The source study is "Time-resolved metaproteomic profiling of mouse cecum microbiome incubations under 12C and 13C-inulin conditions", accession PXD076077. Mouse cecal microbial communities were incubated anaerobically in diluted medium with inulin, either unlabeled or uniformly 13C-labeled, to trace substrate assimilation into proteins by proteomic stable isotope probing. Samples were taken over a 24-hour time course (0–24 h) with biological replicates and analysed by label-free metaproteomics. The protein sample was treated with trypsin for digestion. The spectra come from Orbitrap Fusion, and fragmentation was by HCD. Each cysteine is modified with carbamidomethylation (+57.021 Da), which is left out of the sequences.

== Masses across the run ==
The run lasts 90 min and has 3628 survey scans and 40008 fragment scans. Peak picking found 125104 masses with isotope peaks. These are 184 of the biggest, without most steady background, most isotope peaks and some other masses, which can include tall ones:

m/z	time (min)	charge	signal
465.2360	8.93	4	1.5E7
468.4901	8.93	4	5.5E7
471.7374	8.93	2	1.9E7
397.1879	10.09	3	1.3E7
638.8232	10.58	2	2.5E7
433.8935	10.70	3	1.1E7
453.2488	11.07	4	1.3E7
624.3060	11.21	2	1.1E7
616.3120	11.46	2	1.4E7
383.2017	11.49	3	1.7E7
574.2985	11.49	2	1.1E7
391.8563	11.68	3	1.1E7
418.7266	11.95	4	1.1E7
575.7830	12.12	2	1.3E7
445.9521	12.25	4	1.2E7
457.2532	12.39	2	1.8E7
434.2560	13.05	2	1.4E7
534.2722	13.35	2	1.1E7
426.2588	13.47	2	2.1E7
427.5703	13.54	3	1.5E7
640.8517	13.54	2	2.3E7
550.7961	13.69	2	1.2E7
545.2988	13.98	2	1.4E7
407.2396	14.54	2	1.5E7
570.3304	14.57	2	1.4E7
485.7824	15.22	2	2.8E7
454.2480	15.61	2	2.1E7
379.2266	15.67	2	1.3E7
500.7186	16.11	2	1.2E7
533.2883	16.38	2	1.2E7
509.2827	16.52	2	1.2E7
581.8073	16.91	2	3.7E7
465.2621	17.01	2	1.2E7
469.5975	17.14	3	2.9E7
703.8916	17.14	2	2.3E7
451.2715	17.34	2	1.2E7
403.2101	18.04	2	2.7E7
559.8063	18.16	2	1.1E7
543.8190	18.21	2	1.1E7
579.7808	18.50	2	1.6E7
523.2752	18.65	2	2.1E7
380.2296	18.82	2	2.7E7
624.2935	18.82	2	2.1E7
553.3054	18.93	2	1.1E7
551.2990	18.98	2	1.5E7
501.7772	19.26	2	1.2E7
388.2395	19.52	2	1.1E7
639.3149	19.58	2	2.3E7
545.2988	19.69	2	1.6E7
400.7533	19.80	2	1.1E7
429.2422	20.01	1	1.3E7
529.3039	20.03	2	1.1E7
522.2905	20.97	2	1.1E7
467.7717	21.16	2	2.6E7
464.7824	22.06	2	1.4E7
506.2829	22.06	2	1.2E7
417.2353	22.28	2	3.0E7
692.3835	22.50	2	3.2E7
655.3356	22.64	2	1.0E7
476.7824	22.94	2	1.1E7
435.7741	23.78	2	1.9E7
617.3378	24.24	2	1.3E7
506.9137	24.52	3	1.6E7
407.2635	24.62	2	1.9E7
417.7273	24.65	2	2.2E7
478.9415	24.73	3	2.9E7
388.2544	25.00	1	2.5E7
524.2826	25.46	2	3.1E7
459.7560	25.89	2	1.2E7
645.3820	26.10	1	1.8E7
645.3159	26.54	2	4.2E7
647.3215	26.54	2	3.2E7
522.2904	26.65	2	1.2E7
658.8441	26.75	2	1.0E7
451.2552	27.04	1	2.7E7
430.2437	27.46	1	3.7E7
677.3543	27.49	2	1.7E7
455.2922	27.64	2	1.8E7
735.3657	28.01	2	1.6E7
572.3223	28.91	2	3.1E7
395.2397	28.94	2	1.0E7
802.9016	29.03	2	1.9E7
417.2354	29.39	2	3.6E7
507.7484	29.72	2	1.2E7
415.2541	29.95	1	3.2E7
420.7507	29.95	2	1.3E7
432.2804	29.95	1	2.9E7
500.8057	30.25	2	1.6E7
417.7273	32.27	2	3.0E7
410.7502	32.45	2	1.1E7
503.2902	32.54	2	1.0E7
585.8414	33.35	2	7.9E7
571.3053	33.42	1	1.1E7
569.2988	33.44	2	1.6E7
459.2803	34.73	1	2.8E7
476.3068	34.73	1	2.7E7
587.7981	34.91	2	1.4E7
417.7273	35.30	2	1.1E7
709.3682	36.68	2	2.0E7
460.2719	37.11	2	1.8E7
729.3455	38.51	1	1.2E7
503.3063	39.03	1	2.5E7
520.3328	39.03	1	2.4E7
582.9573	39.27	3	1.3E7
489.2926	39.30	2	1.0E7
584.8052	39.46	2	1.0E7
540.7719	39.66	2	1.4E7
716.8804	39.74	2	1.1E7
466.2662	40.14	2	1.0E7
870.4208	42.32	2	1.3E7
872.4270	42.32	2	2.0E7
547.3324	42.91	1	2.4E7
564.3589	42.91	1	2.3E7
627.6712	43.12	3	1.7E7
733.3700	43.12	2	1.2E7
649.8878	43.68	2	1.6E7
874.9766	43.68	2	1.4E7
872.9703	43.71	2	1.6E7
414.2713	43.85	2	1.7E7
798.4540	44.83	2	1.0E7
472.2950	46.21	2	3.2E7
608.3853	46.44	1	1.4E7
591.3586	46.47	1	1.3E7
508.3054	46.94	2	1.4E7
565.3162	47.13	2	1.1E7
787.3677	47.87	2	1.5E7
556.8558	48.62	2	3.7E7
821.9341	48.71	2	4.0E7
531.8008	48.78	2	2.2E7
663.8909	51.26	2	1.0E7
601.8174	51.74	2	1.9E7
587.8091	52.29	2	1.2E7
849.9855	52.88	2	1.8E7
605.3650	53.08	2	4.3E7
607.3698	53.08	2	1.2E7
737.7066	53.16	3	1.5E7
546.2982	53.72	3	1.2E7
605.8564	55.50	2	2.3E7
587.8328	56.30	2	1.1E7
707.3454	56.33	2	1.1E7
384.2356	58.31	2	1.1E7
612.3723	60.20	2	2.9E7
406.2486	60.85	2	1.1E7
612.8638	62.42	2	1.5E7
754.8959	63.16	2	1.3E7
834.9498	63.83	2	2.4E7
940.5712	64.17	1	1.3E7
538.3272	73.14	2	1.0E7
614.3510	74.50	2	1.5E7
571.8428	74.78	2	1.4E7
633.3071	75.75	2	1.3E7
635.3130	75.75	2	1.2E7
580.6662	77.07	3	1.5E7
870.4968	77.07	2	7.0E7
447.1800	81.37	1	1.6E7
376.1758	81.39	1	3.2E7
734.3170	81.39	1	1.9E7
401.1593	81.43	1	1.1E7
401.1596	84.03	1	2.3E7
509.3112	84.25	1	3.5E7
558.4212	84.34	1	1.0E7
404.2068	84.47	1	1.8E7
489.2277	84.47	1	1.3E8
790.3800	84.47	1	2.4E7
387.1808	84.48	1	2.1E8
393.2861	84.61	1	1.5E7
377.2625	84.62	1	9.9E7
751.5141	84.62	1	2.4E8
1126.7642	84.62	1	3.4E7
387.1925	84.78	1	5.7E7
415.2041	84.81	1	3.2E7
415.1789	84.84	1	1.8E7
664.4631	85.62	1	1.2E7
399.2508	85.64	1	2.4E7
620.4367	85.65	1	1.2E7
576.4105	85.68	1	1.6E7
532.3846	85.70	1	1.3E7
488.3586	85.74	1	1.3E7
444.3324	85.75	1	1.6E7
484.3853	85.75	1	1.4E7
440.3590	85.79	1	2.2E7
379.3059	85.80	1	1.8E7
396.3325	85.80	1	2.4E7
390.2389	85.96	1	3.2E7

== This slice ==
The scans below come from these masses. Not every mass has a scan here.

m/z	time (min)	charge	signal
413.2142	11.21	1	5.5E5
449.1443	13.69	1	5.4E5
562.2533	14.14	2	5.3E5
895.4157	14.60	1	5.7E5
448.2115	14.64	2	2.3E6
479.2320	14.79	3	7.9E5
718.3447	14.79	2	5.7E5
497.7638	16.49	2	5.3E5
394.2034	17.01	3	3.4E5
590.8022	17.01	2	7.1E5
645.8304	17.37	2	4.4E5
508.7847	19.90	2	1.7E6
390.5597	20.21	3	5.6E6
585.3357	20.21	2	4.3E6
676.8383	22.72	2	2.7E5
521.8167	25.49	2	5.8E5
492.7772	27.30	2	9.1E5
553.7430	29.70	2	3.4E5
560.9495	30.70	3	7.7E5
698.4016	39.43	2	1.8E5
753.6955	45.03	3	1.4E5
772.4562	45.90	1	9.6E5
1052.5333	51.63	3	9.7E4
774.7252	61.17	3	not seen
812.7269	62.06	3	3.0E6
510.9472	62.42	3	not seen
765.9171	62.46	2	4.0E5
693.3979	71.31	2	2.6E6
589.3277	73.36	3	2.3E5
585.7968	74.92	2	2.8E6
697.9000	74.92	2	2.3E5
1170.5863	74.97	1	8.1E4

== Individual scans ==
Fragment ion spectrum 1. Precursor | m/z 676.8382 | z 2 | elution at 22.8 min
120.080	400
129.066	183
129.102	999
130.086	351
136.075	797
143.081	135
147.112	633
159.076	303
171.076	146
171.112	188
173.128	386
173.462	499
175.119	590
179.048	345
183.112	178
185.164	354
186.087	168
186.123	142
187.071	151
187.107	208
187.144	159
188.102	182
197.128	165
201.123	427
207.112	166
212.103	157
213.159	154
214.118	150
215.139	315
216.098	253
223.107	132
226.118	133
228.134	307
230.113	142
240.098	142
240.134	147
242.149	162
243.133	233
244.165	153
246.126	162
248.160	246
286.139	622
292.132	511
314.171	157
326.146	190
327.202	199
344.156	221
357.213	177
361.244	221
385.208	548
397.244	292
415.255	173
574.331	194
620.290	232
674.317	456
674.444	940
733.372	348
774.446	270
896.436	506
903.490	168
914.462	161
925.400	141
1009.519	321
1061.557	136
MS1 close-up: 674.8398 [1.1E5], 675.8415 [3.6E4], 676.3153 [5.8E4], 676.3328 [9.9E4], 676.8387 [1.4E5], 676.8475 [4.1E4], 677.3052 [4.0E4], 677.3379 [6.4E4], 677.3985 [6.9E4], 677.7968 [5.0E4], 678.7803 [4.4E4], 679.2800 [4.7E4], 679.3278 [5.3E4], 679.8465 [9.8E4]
Suggested sequence: NTQLYIQDETK
Posterior probability: 99%
Peaks accounted for:
* 129.10 = y1-H2O
* 130.09 = y1-NH3
* 136.08 = Y immonium
* 147.11 = y1
* 188.10 = a2
* 216.10 = b2
* 248.16 = y2
* 326.15 = b3-H2O
* 344.16 = b3
* 620.29 = y5
* 733.37 = y6
* 896.44 = y7
* 1009.52 = y8

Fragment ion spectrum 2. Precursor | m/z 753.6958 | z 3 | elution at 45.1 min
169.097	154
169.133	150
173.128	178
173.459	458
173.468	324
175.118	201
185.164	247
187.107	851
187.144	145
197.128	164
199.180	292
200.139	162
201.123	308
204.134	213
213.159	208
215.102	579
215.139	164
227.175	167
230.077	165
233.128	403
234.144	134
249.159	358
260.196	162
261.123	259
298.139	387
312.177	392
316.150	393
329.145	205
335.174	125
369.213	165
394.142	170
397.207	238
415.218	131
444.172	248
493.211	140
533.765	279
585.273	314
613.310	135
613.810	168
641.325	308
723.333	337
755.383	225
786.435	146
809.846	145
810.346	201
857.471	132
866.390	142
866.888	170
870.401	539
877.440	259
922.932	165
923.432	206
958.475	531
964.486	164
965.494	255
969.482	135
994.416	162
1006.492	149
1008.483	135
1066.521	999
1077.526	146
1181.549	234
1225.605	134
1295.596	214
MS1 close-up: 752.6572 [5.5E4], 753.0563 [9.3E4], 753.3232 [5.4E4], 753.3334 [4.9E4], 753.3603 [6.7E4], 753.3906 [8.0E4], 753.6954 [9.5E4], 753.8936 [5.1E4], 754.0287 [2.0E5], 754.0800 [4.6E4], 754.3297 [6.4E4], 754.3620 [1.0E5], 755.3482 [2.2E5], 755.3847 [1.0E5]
Suggested sequence: VDTVIINGAECEPYITGDHR
Posterior probability: 90%
Peaks accounted for:
* 175.12 = y1
* 187.11 = a2
* 215.10 = b2
* 298.14 = b3-H2O
* 312.18 = y2
* 316.15 = b3
* 397.21 = b4-H2O
* 415.22 = b4
* 585.27 = y5
* 809.85 = y14 2+
* 810.35 = y14 2+ iso1
* 866.39 = y15 2+
* 866.89 = y15 2+ iso1
* 922.93 = y16 2+
* 923.43 = y16 2+ iso1
* 958.48 = y8

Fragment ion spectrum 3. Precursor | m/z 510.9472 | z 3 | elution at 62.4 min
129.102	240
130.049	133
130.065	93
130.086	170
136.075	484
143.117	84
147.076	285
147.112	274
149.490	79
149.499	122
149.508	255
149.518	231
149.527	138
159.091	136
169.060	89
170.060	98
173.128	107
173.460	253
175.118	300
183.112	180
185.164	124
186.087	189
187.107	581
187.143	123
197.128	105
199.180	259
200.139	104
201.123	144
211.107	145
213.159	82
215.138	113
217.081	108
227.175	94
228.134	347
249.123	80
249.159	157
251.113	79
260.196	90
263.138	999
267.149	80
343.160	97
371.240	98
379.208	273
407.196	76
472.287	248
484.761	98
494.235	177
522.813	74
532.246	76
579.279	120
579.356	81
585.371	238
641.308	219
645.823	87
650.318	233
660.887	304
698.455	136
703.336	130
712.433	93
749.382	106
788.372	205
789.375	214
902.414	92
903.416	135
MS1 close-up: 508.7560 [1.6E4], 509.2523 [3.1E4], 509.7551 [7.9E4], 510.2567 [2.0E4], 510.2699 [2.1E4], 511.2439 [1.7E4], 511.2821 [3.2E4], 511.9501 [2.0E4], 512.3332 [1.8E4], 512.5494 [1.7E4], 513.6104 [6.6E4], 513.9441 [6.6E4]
Suggested sequence: QDVNFTQLITPVR
Posterior probability: 90%
Peaks accounted for:
* 175.12 = y1
* 228.13 = y4-NH3 2+
* 343.16 = b3
* 371.24 = y3
* 472.29 = y4
* 585.37 = y5
* 698.46 = y6

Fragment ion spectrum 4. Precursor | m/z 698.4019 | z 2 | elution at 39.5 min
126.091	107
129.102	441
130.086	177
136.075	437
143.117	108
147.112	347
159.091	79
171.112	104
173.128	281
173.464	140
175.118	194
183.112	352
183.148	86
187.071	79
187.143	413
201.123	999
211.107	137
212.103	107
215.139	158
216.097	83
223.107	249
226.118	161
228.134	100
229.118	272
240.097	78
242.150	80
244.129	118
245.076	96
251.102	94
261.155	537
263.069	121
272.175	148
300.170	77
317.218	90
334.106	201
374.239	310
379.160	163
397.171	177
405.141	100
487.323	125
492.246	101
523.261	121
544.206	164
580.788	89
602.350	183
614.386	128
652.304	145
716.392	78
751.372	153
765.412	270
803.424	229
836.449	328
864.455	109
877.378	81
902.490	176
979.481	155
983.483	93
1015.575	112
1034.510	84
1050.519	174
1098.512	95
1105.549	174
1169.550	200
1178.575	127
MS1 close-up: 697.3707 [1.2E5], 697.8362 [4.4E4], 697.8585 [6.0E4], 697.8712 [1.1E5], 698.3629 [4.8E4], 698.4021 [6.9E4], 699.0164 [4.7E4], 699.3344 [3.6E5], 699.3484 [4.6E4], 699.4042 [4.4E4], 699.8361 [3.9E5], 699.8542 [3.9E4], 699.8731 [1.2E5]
Suggested sequence: TVNPNIVAVNLNK
Posterior probability: 90%
Peaks accounted for:
* 129.10 = y1-H2O
* 130.09 = y1-NH3
* 147.11 = y1
* 173.13 = a2
* 183.11 = b2-H2O
* 201.12 = b2
* 244.13 = y2-NH3
* 261.16 = y2
* 374.24 = y3
Apparently also in the isolation window: EVADM(ox)AYDIINK, 2+, precursor 699.33. Ions: b2 229.12, y4 487.32, y5 602.35, y6 765.41, y7 836.45, y8 983.48, y9 1098.51, y10 1169.55

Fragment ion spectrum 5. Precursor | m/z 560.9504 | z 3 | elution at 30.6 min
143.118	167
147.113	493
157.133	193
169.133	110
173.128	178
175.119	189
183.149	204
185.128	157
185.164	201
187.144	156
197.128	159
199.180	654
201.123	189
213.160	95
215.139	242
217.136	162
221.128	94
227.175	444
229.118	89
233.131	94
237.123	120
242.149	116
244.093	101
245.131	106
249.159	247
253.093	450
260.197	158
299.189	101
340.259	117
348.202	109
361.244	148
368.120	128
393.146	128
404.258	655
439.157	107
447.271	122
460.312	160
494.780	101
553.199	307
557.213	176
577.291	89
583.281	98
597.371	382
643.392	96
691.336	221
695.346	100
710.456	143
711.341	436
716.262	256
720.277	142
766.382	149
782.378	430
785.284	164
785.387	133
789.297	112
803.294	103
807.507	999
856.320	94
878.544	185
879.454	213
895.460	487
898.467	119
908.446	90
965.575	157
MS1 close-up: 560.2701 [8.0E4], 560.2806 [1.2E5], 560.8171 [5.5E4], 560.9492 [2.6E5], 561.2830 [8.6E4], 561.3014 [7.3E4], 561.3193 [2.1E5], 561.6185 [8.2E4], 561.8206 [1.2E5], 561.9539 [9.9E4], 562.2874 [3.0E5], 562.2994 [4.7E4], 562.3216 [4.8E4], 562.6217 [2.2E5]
Suggested sequence: DHDANYSAPLHVTLK
Posterior probability: 99%
Peaks accounted for:
* 147.11 = y1
* 253.09 = b2
* 260.20 = y2
* 299.19 = y5 2+
* 348.20 = int. PLH
* 361.24 = y3
* 368.12 = b3
* 393.15 = b7-H2O 2+
* 404.26 = y7 2+
* 439.16 = b4
* 447.27 = int. PLHV
* 460.31 = y4
* 553.20 = b5
* 597.37 = y5
* 710.46 = y6
* 716.26 = b6
* 785.28 = b7-H2O
* 803.29 = b7
* 807.51 = y7
* 856.32 = b8-H2O
* 878.54 = y8
* 965.58 = y9

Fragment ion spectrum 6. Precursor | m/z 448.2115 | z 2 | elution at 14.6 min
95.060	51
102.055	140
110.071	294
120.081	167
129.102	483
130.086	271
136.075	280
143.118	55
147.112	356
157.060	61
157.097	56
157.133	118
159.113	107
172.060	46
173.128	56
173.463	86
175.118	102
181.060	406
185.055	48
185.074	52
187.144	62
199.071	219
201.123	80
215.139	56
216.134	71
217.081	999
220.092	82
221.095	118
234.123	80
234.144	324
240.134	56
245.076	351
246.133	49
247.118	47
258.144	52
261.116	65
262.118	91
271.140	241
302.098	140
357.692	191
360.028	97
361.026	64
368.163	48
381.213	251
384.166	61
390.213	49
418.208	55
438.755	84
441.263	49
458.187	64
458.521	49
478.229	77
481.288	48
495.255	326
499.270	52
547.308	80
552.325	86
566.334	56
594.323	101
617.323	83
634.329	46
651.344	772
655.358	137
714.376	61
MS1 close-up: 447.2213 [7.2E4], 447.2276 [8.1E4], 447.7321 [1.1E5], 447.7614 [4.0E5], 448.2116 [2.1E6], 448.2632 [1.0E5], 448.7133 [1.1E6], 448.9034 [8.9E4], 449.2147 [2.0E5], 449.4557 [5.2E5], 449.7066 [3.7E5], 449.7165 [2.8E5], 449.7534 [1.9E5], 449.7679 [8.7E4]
Suggested sequence: DEGVNFSK
Posterior probability: 99%
Peaks accounted for:
* 102.06 = E immonium
* 120.08 = F immonium
* 129.10 = y1-H2O
* 130.09 = y1-NH3
* 147.11 = y1
* 157.10 = int. GV
* 216.13 = y2-H2O
* 217.08 = a2
* 234.12 = int. NF-CO
* 234.14 = y2
* 245.08 = b2
* 262.12 = int. NF
* 271.14 = int. GVN
* 302.10 = b3
* 381.21 = y3
* 418.21 = int. GVNF
* 478.23 = y4-NH3
* 495.26 = y4
* 594.32 = y5
* 651.34 = y6

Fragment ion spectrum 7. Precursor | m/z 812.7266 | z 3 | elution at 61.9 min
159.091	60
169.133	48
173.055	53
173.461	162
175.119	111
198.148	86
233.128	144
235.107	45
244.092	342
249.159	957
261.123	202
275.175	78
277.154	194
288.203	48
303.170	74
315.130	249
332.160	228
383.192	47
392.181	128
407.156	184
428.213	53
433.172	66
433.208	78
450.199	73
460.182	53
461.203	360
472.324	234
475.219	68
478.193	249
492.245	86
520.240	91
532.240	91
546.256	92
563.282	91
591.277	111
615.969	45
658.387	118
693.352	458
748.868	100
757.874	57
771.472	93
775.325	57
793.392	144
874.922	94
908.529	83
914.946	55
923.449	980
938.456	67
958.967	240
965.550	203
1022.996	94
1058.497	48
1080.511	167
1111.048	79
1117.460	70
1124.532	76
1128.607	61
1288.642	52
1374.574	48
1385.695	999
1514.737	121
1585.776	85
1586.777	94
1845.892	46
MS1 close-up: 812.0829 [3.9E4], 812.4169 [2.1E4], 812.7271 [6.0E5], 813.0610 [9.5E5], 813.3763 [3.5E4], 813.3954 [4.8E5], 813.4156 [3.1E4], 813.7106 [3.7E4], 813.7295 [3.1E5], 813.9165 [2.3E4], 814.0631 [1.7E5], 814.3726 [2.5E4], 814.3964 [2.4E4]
Suggested sequence: unidentified

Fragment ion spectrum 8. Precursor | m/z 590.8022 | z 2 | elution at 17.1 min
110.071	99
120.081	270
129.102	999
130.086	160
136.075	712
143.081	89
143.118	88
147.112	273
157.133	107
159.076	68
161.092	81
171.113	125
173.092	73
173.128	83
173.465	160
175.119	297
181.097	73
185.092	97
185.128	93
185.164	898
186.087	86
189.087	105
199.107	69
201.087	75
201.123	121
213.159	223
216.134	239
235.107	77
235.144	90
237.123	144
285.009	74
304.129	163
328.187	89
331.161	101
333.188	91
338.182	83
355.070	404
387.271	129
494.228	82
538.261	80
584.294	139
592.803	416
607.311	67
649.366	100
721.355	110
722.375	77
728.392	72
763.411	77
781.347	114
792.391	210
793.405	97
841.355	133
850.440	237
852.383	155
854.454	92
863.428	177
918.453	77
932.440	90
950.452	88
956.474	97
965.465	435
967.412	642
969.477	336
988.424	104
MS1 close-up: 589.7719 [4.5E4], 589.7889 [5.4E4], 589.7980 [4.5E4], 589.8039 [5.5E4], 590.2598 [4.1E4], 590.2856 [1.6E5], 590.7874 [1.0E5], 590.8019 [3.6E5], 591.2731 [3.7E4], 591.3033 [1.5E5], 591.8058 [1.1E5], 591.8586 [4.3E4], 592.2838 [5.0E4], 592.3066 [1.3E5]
Suggested sequence: SKDSNFDIVR
Posterior probability: 99%
Peaks accounted for:
* 120.08 = F immonium
* 175.12 = y1
* 199.11 = b2-NH3
* 216.13 = b2
* 331.16 = b3
* 387.27 = y3
* 649.37 = y5
* 763.41 = y6
* 850.44 = y7
* 965.47 = y8

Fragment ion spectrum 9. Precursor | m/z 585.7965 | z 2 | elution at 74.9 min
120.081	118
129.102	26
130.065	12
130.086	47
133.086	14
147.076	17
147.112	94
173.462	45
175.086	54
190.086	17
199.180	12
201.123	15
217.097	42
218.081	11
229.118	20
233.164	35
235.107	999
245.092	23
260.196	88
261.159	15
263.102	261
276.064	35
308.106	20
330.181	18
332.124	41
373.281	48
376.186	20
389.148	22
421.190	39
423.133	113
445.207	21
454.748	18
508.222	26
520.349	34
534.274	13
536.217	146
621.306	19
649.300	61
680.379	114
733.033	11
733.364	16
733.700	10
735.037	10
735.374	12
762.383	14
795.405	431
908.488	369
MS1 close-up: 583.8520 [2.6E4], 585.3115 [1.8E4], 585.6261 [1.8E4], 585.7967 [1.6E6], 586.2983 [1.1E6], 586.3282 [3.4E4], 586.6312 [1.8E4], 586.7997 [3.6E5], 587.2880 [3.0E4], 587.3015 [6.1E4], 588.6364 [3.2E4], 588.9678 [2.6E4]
Suggested sequence: DFIDCFLIK
Posterior probability: 99%
Peaks accounted for:
* 120.08 = F immonium
* 129.10 = y1-H2O
* 130.09 = y1-NH3
* 147.11 = y1
* 201.12 = int. ID-CO
* 229.12 = int. ID
* 233.16 = int. FI-CO
* 235.11 = a2
* 245.09 = b2-H2O
* 260.20 = y2
* 261.16 = int. FI
* 263.10 = b2
* 276.06 = int. DC
* 308.11 = int. CF
* 373.28 = y3
* 376.19 = b3
* 389.15 = int. IDC
* 421.19 = int. CFL
* 423.13 = int. DCF
* 454.75 = y7 2+
* 520.35 = y4
* 534.27 = int. CFLI
* 536.22 = int. FIDC
* 680.38 = y5
* 795.41 = y6
* 908.49 = y7

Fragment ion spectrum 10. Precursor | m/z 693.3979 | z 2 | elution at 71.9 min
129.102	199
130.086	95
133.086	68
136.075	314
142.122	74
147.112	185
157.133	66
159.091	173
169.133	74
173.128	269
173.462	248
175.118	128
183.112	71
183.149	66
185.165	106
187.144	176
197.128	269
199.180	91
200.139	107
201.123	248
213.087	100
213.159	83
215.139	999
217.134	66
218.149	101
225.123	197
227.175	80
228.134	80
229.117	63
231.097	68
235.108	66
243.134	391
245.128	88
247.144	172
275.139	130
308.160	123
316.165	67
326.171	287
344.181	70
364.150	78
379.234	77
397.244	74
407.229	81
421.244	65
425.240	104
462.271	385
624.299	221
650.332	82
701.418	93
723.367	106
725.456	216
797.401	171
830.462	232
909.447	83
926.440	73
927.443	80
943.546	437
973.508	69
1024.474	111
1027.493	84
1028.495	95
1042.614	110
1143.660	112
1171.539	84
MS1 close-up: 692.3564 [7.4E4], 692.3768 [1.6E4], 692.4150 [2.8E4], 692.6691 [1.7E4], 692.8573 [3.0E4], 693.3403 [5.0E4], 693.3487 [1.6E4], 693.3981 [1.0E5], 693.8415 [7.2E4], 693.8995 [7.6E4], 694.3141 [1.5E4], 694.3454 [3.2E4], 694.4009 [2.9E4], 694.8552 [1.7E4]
Suggested sequence: ELTVLELNDLVK
Posterior probability: 95%
Peaks accounted for:
* 129.10 = y1-H2O
* 130.09 = y1-NH3
* 147.11 = y1
* 215.14 = a2
* 225.12 = b2-H2O
* 243.13 = b2
* 326.17 = b3-H2O
* 344.18 = b3
* 425.24 = b4-H2O
* 701.42 = y6
* 830.46 = y7
* 943.55 = y8
* 1042.61 = y9
* 1143.66 = y10
Apparently also in the isolation window: ELLTEFGMPFAK, 2+, precursor 691.85. Ions: y2 218.15, y4 462.27, y6 650.33, y7 797.40, y8 926.44, y9 1027.49

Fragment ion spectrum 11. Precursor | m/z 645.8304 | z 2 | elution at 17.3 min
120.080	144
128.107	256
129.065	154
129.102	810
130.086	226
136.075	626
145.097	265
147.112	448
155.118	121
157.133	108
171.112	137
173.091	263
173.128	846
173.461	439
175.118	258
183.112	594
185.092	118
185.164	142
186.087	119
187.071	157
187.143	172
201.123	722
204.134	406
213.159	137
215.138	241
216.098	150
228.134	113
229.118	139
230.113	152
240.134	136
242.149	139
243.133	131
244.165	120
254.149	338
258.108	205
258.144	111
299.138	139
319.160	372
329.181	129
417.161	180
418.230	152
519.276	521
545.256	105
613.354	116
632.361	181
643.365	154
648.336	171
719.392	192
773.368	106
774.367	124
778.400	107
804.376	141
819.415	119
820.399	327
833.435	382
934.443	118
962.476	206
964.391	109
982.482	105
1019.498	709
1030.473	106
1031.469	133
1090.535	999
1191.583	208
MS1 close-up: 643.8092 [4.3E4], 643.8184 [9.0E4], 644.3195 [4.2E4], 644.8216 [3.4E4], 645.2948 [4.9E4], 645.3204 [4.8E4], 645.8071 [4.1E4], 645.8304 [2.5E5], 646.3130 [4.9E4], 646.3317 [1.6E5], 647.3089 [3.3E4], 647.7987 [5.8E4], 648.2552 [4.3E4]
Suggested sequence: VTAGENSITVDGK
Posterior probability: 99%
Peaks accounted for:
* 129.07 = int. AG
* 129.10 = y1-H2O
* 130.09 = y1-NH3
* 145.10 = int. TA-CO
* 147.11 = y1
* 173.09 = int. TA
* 173.13 = a2
* 183.11 = b2-H2O
* 187.07 = int. GE
* 187.14 = int. IT-CO
* 201.12 = b2
* 204.13 = y2
* 215.14 = int. IT
* 230.11 = int. TAG
* 244.17 = a3
* 254.15 = b3-H2O
* 258.11 = int. AGE
* 319.16 = y3
* 329.18 = b4
* 418.23 = y4
* 519.28 = y5
* 632.36 = y6
* 719.39 = y7
* 833.44 = y8
* 962.48 = y9
* 1019.50 = y10
* 1090.54 = y11
* 1191.58 = y12

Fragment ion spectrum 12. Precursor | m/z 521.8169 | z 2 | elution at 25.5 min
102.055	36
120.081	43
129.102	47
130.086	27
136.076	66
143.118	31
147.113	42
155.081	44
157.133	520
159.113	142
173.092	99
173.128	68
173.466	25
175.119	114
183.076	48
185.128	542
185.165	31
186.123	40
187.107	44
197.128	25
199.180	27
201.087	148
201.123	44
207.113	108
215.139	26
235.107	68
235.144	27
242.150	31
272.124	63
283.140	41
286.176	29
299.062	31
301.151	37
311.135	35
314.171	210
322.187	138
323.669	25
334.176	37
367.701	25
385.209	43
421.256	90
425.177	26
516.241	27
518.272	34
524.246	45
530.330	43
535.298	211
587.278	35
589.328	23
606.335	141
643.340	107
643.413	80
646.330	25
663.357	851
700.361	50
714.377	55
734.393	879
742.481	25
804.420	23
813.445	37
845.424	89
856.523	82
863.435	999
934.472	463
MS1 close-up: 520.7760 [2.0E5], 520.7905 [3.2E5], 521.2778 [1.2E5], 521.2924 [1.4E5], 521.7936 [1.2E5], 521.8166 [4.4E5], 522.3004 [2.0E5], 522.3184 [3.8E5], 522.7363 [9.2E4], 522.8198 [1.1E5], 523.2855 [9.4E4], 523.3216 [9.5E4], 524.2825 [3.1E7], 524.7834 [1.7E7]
Suggested sequence: SVNVIVQGVK
Posterior probability: 90%
Peaks accounted for:
* 129.10 = y1-H2O
* 130.09 = y1-NH3
* 147.11 = y1
* 159.11 = a2
* 187.11 = b2
* 283.14 = b3-H2O
* 286.18 = y3-NH3
* 301.15 = b3
* 530.33 = y5
* 643.41 = y6
* 742.48 = y7
* 856.52 = y8

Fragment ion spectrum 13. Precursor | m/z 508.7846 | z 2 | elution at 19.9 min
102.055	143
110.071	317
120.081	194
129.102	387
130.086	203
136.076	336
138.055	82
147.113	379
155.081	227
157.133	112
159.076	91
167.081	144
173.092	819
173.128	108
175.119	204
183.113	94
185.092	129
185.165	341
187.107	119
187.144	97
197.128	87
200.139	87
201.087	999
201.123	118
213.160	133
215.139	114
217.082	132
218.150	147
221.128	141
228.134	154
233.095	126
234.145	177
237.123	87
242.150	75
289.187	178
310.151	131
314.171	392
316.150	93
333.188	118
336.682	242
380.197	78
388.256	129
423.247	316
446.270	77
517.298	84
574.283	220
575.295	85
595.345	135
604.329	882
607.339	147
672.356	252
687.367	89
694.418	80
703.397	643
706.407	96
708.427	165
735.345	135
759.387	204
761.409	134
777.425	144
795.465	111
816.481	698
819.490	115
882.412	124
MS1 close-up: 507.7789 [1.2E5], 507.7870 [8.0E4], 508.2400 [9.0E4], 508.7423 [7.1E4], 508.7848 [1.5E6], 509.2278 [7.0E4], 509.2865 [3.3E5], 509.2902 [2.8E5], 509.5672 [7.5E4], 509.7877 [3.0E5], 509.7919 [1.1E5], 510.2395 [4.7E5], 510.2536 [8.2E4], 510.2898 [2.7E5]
Suggested sequence: AELVSEVAAK
Posterior probability: 99%
Peaks accounted for:
* 102.06 = E immonium
* 129.10 = y1-H2O
* 130.09 = y1-NH3
* 147.11 = y1
* 173.09 = a2
* 185.17 = int. LV-CO
* 187.11 = int. VS
* 200.14 = y2-H2O
* 201.09 = b2
* 201.12 = y2-NH3
* 213.16 = int. LV
* 217.08 = int. SE
* 218.15 = y2
* 242.15 = int. VAA
* 289.19 = y3
* 314.17 = b3
* 316.15 = int. VSE
* 388.26 = y4
* 517.30 = y5
* 604.33 = y6
* 703.40 = y7
* 816.48 = y8

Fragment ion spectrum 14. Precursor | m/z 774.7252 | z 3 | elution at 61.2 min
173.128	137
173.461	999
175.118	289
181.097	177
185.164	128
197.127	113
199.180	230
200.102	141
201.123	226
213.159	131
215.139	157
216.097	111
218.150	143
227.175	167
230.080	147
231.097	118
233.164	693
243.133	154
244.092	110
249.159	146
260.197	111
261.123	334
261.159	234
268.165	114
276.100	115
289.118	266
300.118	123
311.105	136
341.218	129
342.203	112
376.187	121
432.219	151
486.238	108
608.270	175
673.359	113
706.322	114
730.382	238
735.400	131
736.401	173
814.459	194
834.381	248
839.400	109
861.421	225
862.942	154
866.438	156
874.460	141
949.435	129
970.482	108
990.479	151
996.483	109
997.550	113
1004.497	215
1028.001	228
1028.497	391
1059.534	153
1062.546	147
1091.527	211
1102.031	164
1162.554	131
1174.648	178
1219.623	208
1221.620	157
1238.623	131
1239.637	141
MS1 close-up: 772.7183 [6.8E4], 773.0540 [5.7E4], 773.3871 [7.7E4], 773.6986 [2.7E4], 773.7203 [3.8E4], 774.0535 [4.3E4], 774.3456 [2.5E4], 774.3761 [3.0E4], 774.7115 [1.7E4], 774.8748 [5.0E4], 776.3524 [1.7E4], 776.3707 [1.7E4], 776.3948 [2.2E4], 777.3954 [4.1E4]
Suggested sequence: none found

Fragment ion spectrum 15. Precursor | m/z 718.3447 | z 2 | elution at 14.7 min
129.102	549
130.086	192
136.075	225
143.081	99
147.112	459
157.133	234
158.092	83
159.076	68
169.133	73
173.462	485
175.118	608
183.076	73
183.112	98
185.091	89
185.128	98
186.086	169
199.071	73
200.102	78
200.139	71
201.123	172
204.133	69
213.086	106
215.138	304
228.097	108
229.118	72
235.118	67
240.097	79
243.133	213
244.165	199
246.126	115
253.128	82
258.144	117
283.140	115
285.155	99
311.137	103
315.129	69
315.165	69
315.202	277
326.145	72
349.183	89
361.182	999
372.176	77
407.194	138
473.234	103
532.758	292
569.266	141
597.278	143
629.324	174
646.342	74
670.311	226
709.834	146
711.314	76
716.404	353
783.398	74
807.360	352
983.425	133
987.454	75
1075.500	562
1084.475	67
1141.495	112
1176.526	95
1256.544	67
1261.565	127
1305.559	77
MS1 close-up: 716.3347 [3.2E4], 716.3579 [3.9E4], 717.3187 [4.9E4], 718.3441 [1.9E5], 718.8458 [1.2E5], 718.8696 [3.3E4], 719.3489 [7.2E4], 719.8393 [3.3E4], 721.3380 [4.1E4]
Suggested sequence: IEETRPFSDGER
Posterior probability: 90%
Peaks accounted for:
* 158.09 = y1-NH3
* 175.12 = y1
* 215.14 = a2
* 243.13 = b2
* 361.18 = y3
* 372.18 = b3
* 473.23 = y8-H2O 2+
* 532.76 = y9 2+
* 597.28 = y10 2+
* 629.32 = b5
* 709.83 = precursor-NH3 2+
* 807.36 = y7
* 1075.50 = b9
* 1176.53 = y10-NH3
* 1261.57 = b11
* 1305.56 = y11-NH3

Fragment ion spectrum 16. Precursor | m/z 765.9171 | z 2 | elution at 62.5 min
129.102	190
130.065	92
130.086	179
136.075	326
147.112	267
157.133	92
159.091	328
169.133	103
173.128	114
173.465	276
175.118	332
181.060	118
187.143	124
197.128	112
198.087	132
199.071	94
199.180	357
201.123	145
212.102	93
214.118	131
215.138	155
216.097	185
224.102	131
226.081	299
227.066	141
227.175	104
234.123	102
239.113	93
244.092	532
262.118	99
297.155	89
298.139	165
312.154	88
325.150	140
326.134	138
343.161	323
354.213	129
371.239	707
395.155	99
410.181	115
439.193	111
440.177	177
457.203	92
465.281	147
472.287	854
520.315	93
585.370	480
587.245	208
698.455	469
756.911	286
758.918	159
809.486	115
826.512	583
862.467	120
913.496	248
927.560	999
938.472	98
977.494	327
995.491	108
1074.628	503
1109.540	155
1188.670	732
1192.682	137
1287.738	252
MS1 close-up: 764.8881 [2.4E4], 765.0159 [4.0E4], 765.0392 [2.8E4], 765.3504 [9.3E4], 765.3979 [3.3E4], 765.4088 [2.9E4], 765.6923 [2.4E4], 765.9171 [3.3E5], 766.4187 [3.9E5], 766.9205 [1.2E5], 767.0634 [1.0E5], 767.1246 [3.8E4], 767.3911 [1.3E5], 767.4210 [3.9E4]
The same neutral mass as scan 3, at another charge and at about the same time. Shared peaks include that scan's b3, y1, y3, y4, y5 and y6.
Suggested sequence: QDVNFTQLITPVR
Posterior probability: 99%
Peaks accounted for:
* 169.13 = int. PV-CO
* 175.12 = y1
* 187.14 = int. IT-CO
* 197.13 = int. PV
* 199.18 = int. LI-CO
* 214.12 = int. VN
* 215.14 = int. IT
* 216.10 = a2
* 226.08 = b2-H2O
* 227.07 = b2-NH3
* 227.18 = int. LI
* 234.12 = int. NF-CO
* 244.09 = b2
* 262.12 = int. NF
* 325.15 = b3-H2O
* 326.13 = b3-NH3
* 343.16 = b3
* 354.21 = y3-NH3
* 371.24 = y3
* 439.19 = b4-H2O
* 440.18 = b4-NH3
* 457.20 = b4
* 472.29 = y4
* 585.37 = y5
* 587.25 = b5-NH3
* 698.46 = y6
* 756.91 = precursor-H2O 2+
* 809.49 = y7-NH3
* 826.51 = y7
* 927.56 = y8
* 1074.63 = y9
* 1188.67 = y10
* 1287.74 = y11

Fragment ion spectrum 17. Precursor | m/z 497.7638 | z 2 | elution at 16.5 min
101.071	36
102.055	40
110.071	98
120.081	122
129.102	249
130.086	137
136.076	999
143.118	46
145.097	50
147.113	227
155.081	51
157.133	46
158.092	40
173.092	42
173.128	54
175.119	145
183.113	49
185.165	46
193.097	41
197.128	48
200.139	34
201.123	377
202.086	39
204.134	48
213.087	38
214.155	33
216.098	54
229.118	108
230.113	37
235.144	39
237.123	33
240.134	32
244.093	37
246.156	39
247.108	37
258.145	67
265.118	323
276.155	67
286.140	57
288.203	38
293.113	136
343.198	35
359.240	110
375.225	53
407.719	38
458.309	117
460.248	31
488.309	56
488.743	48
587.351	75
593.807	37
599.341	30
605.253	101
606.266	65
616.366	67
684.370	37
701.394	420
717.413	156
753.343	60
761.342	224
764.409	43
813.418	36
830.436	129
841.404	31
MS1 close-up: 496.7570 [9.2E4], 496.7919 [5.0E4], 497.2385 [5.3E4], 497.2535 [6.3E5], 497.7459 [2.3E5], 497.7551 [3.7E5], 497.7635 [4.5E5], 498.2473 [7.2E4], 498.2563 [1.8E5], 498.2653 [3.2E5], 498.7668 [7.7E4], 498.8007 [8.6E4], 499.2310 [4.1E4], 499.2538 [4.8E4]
Suggested sequence: GGYTQIVEK
Posterior probability: 99%
Peaks accounted for:
* 101.07 = Q immonium
* 102.06 = E immonium
* 129.10 = y1-H2O
* 130.09 = y1-NH3
* 136.08 = Y immonium
* 147.11 = y1
* 258.15 = y2-H2O
* 276.16 = y2
* 343.20 = int. TQI
* 375.23 = y3
* 460.25 = y8-H2O 2+
* 488.31 = y4
* 599.34 = y5-NH3
* 616.37 = y5
* 717.41 = y6
Apparently also in the isolation window: YENEVALR, 2+, precursor 497.25. Ions: y1 175.12, y2 288.20, b2 293.11, y3 359.24, y4 458.31, y5 587.35, y6 701.39, y7 830.44

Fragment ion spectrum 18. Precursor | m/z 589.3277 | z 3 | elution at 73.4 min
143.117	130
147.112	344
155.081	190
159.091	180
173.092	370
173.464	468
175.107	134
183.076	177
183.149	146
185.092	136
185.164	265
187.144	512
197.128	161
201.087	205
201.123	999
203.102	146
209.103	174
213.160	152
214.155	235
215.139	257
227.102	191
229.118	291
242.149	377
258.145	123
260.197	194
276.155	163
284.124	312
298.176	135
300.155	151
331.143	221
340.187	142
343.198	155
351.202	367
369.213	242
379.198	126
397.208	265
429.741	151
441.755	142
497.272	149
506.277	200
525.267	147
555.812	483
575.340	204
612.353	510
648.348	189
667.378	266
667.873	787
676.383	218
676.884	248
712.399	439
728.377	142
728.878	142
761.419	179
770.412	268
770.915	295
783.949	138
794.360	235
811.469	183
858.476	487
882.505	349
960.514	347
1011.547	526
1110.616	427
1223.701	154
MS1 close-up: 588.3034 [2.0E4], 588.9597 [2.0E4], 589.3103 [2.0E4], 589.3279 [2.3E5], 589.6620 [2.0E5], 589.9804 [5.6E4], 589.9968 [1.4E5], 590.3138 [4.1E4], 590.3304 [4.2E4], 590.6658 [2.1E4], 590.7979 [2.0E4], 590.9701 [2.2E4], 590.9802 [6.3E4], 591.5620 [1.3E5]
Suggested sequence: EATLQIVEAVHSVLEK
Posterior probability: 99%
Peaks accounted for:
* 147.11 = y1
* 173.09 = a2
* 183.08 = b2-H2O
* 185.16 = int. IV-CO
* 187.14 = int. TL-CO
* 197.13 = int. TL-H2O
* 201.09 = b2
* 201.12 = int. VE-CO
* 213.16 = int. IV
* 214.16 = int. LQ-CO
* 215.14 = int. TL
* 229.12 = int. VE
* 242.15 = int. LQ
* 258.15 = y2-H2O
* 276.16 = y2
* 284.12 = b3-H2O
* 300.16 = int. VEA
* 343.20 = int. TLQ
* 397.21 = b4-H2O
* 441.76 = y8 2+
* 497.27 = y9-H2O 2+
* 506.28 = y9 2+
* 525.27 = b5-H2O
* 555.81 = y10 2+
* 575.34 = y5
* 612.35 = y11 2+
* 667.38 = y12-H2O 2+
* 667.87 = y12-NH3 2+
* 676.38 = y12 2+
* 676.88 = y12 2+ iso1
* 712.40 = y6
* 811.47 = y7
* 882.51 = y8
* 1011.55 = y9
* 1110.62 = y10
* 1223.70 = y11

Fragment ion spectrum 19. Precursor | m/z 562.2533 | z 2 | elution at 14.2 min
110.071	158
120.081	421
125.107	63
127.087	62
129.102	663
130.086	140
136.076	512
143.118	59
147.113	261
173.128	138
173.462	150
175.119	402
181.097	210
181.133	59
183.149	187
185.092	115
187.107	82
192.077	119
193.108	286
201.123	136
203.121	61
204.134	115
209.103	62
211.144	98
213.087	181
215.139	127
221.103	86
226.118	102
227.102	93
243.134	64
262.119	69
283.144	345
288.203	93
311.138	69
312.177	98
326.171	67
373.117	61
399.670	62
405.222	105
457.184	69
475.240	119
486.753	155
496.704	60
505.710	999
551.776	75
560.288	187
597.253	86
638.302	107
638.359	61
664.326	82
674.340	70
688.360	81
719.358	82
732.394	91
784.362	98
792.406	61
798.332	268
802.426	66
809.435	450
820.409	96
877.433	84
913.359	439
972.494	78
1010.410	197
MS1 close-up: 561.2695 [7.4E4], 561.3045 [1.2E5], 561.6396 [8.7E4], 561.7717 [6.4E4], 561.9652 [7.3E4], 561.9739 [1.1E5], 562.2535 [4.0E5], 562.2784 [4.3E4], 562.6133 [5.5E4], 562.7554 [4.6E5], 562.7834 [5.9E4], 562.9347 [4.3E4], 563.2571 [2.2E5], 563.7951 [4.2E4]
Suggested sequence: LPDCYYHR
Posterior probability: 99%
Peaks accounted for:
* 110.07 = H immonium
* 136.08 = Y immonium
* 175.12 = y1
* 183.15 = a2
* 211.14 = b2
* 311.14 = y4-NH3 2+
* 312.18 = y2
* 326.17 = b3
* 373.12 = int. PDC
* 399.67 = y5 2+
* 457.18 = y6 2+
* 475.24 = y3
* 496.70 = y7-H2O 2+
* 505.71 = y7 2+
* 638.30 = y4
* 798.33 = y5
* 913.36 = y6
* 1010.41 = y7

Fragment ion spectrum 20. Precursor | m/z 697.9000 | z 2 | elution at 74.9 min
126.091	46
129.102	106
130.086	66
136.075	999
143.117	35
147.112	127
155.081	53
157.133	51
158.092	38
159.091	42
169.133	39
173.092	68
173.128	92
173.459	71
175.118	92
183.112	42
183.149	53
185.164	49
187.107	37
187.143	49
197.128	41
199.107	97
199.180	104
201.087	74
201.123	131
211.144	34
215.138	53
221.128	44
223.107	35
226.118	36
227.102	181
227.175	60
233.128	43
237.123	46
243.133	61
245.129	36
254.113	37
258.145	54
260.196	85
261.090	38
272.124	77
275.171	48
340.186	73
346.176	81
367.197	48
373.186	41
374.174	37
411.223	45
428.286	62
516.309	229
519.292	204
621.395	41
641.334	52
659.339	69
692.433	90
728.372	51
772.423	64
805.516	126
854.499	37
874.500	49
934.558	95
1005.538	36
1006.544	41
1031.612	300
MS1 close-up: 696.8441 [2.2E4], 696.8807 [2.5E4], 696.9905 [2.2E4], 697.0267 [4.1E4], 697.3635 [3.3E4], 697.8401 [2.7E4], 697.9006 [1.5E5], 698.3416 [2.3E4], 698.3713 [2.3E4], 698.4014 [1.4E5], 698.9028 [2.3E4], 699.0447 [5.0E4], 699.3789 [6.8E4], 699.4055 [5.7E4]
Suggested sequence: LSYPELATFIIK
Posterior probability: 99%
Peaks accounted for:
* 129.10 = y1-H2O
* 130.09 = y1-NH3
* 136.08 = Y immonium
* 147.11 = y1
* 155.08 = int. AT-H2O
* 173.09 = int. AT
* 173.13 = a2
* 183.11 = b2-H2O
* 199.11 = int. PE-CO
* 199.18 = int. II-CO
* 201.12 = b2
* 215.14 = int. EL-CO
* 227.10 = int. PE
* 227.18 = int. II
* 243.13 = int. EL
* 260.20 = y2
* 340.19 = int. PEL
* 346.18 = b3-H2O
* 411.22 = int. PELA
* 516.31 = y9 2+
* 621.40 = y5
* 659.34 = int. PELATF
* 692.43 = y6
* 805.52 = y7
* 934.56 = y8
* 1031.61 = y9

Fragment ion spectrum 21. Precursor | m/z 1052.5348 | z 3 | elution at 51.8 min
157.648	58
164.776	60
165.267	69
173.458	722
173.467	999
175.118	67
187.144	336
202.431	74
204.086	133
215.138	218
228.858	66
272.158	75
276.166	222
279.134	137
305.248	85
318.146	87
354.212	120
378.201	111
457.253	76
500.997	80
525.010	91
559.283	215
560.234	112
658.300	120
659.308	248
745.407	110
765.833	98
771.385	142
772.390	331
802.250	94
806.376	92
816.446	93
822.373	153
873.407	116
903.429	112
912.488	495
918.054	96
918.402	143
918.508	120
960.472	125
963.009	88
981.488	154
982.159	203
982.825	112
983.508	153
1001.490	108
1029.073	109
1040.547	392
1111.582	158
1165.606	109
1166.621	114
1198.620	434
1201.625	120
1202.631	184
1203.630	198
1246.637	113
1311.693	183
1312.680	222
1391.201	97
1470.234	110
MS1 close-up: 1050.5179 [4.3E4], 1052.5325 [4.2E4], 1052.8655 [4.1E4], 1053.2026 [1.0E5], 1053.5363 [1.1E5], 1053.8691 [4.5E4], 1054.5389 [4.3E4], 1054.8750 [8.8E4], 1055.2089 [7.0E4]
Suggested sequence: TIYSAEYSDAKDADLVVISAGAPQKPGETR picked at isotope +3
Posterior probability: 90%
Peaks accounted for:
* 175.12 = y1
* 187.14 = a2
* 215.14 = b2
* 272.16 = int. ISA
* 276.17 = y2
* 354.21 = int. PQK
* 378.20 = b3
* 559.28 = y5
* 765.83 = b14 2+
* 822.37 = b15 2+
* 912.49 = y8
* 1040.55 = y10
* 1111.58 = y11
* 1198.62 = y12
* 1311.69 = y13

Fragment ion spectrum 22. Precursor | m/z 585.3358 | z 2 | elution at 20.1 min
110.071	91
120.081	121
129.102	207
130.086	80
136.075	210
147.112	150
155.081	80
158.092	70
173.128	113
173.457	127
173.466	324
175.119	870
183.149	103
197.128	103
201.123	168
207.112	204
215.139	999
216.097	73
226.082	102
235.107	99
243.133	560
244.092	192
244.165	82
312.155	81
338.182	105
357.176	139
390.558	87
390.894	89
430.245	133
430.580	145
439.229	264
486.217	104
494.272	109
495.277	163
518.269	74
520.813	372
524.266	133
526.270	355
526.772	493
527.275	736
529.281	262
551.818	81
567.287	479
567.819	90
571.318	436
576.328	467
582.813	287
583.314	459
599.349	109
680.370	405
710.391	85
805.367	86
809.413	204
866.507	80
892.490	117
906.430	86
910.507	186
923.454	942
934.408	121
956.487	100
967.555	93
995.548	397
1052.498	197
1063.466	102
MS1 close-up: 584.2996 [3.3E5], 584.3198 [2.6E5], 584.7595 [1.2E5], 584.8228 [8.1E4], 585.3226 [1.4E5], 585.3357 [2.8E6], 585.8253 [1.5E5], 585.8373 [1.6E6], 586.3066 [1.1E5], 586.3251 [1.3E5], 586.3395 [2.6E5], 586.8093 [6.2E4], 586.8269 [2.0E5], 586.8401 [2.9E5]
Suggested sequence: ELSLRPVAER
Posterior probability: 98%
Peaks accounted for:
* 158.09 = y1-NH3
* 175.12 = y1
* 215.14 = a2
* 243.13 = b2
* 312.16 = b3-H2O
* 520.81 = y9 2+
* 571.32 = y5
* 576.33 = precursor-H2O 2+
* 599.35 = b5
* 710.39 = y6-NH3
* 866.51 = b8
* 910.51 = y8-NH3
* 967.56 = a9
* 995.55 = b9

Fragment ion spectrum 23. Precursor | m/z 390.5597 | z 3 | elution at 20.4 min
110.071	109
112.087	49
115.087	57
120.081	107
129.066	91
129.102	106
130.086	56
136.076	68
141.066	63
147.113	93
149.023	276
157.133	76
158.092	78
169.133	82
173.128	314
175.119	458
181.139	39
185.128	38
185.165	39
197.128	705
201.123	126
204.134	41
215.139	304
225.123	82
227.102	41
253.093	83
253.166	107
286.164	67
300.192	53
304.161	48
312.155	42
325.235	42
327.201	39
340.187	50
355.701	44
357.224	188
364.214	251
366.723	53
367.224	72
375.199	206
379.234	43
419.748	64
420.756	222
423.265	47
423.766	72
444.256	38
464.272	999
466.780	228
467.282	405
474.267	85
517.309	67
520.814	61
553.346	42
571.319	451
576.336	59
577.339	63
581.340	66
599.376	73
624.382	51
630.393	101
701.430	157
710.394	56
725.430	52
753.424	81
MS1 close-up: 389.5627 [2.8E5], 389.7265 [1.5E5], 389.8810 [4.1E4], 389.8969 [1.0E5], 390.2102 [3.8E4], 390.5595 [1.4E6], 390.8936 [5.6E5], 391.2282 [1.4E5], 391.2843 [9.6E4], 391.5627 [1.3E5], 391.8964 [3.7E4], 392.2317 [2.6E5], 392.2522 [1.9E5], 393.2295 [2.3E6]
The same neutral mass as scan 22, in a different charge state and at about the same time. Recurring here: that scan's y1, y5 and y9 2+.
Suggested sequence: ELSLRPVAER
Posterior probability: 99%
Peaks accounted for:
* 112.09 = R-NH3 immonium
* 158.09 = y1-NH3
* 169.13 = int. PV-CO
* 173.13 = int. LS-CO
* 175.12 = y1
* 197.13 = int. PV
* 201.12 = int. LS
* 215.14 = a2
* 225.12 = b2-H2O
* 286.16 = y5 2+
* 304.16 = y2
* 312.16 = b3-H2O
* 355.70 = y6-NH3 2+
* 357.22 = int. SLR
* 364.21 = y6 2+
* 375.20 = y3
* 420.76 = y7 2+
* 464.27 = y8 2+
* 474.27 = y4
* 520.81 = y9 2+
* 571.32 = y5
* 581.34 = b5-H2O
* 710.39 = y6-NH3

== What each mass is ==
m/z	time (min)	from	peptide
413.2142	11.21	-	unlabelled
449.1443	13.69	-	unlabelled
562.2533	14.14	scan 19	LPDCYYHR
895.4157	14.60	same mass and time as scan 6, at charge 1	DEGVNFSK
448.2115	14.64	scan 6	DEGVNFSK
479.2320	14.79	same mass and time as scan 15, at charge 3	IEETRPFSDGER
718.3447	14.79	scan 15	IEETRPFSDGER
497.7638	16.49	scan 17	GGYTQIVEK
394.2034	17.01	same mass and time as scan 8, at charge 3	SKDSNFDIVR
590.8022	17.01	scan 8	SKDSNFDIVR
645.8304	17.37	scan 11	VTAGENSITVDGK
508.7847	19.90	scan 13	AELVSEVAAK
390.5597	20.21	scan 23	ELSLRPVAER
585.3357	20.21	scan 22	ELSLRPVAER
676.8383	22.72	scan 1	NTQLYIQDETK
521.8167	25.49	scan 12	SVNVIVQGVK
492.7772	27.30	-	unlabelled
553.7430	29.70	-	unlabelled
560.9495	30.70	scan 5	DHDANYSAPLHVTLK
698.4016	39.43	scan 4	TVNPNIVAVNLNK
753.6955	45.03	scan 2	VDTVIINGAECEPYITGDHR
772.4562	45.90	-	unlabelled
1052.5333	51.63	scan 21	TIYSAEYSDAKDADLVVISAGAPQKPGETR picked at isotope +3
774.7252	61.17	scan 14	unlabelled
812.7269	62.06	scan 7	unlabelled
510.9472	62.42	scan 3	QDVNFTQLITPVR
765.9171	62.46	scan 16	QDVNFTQLITPVR
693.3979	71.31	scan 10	ELTVLELNDLVK
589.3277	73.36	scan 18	EATLQIVEAVHSVLEK
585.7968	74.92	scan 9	DFIDCFLIK
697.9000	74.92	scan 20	LSYPELATFIIK
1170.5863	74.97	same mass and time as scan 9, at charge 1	DFIDCFLIK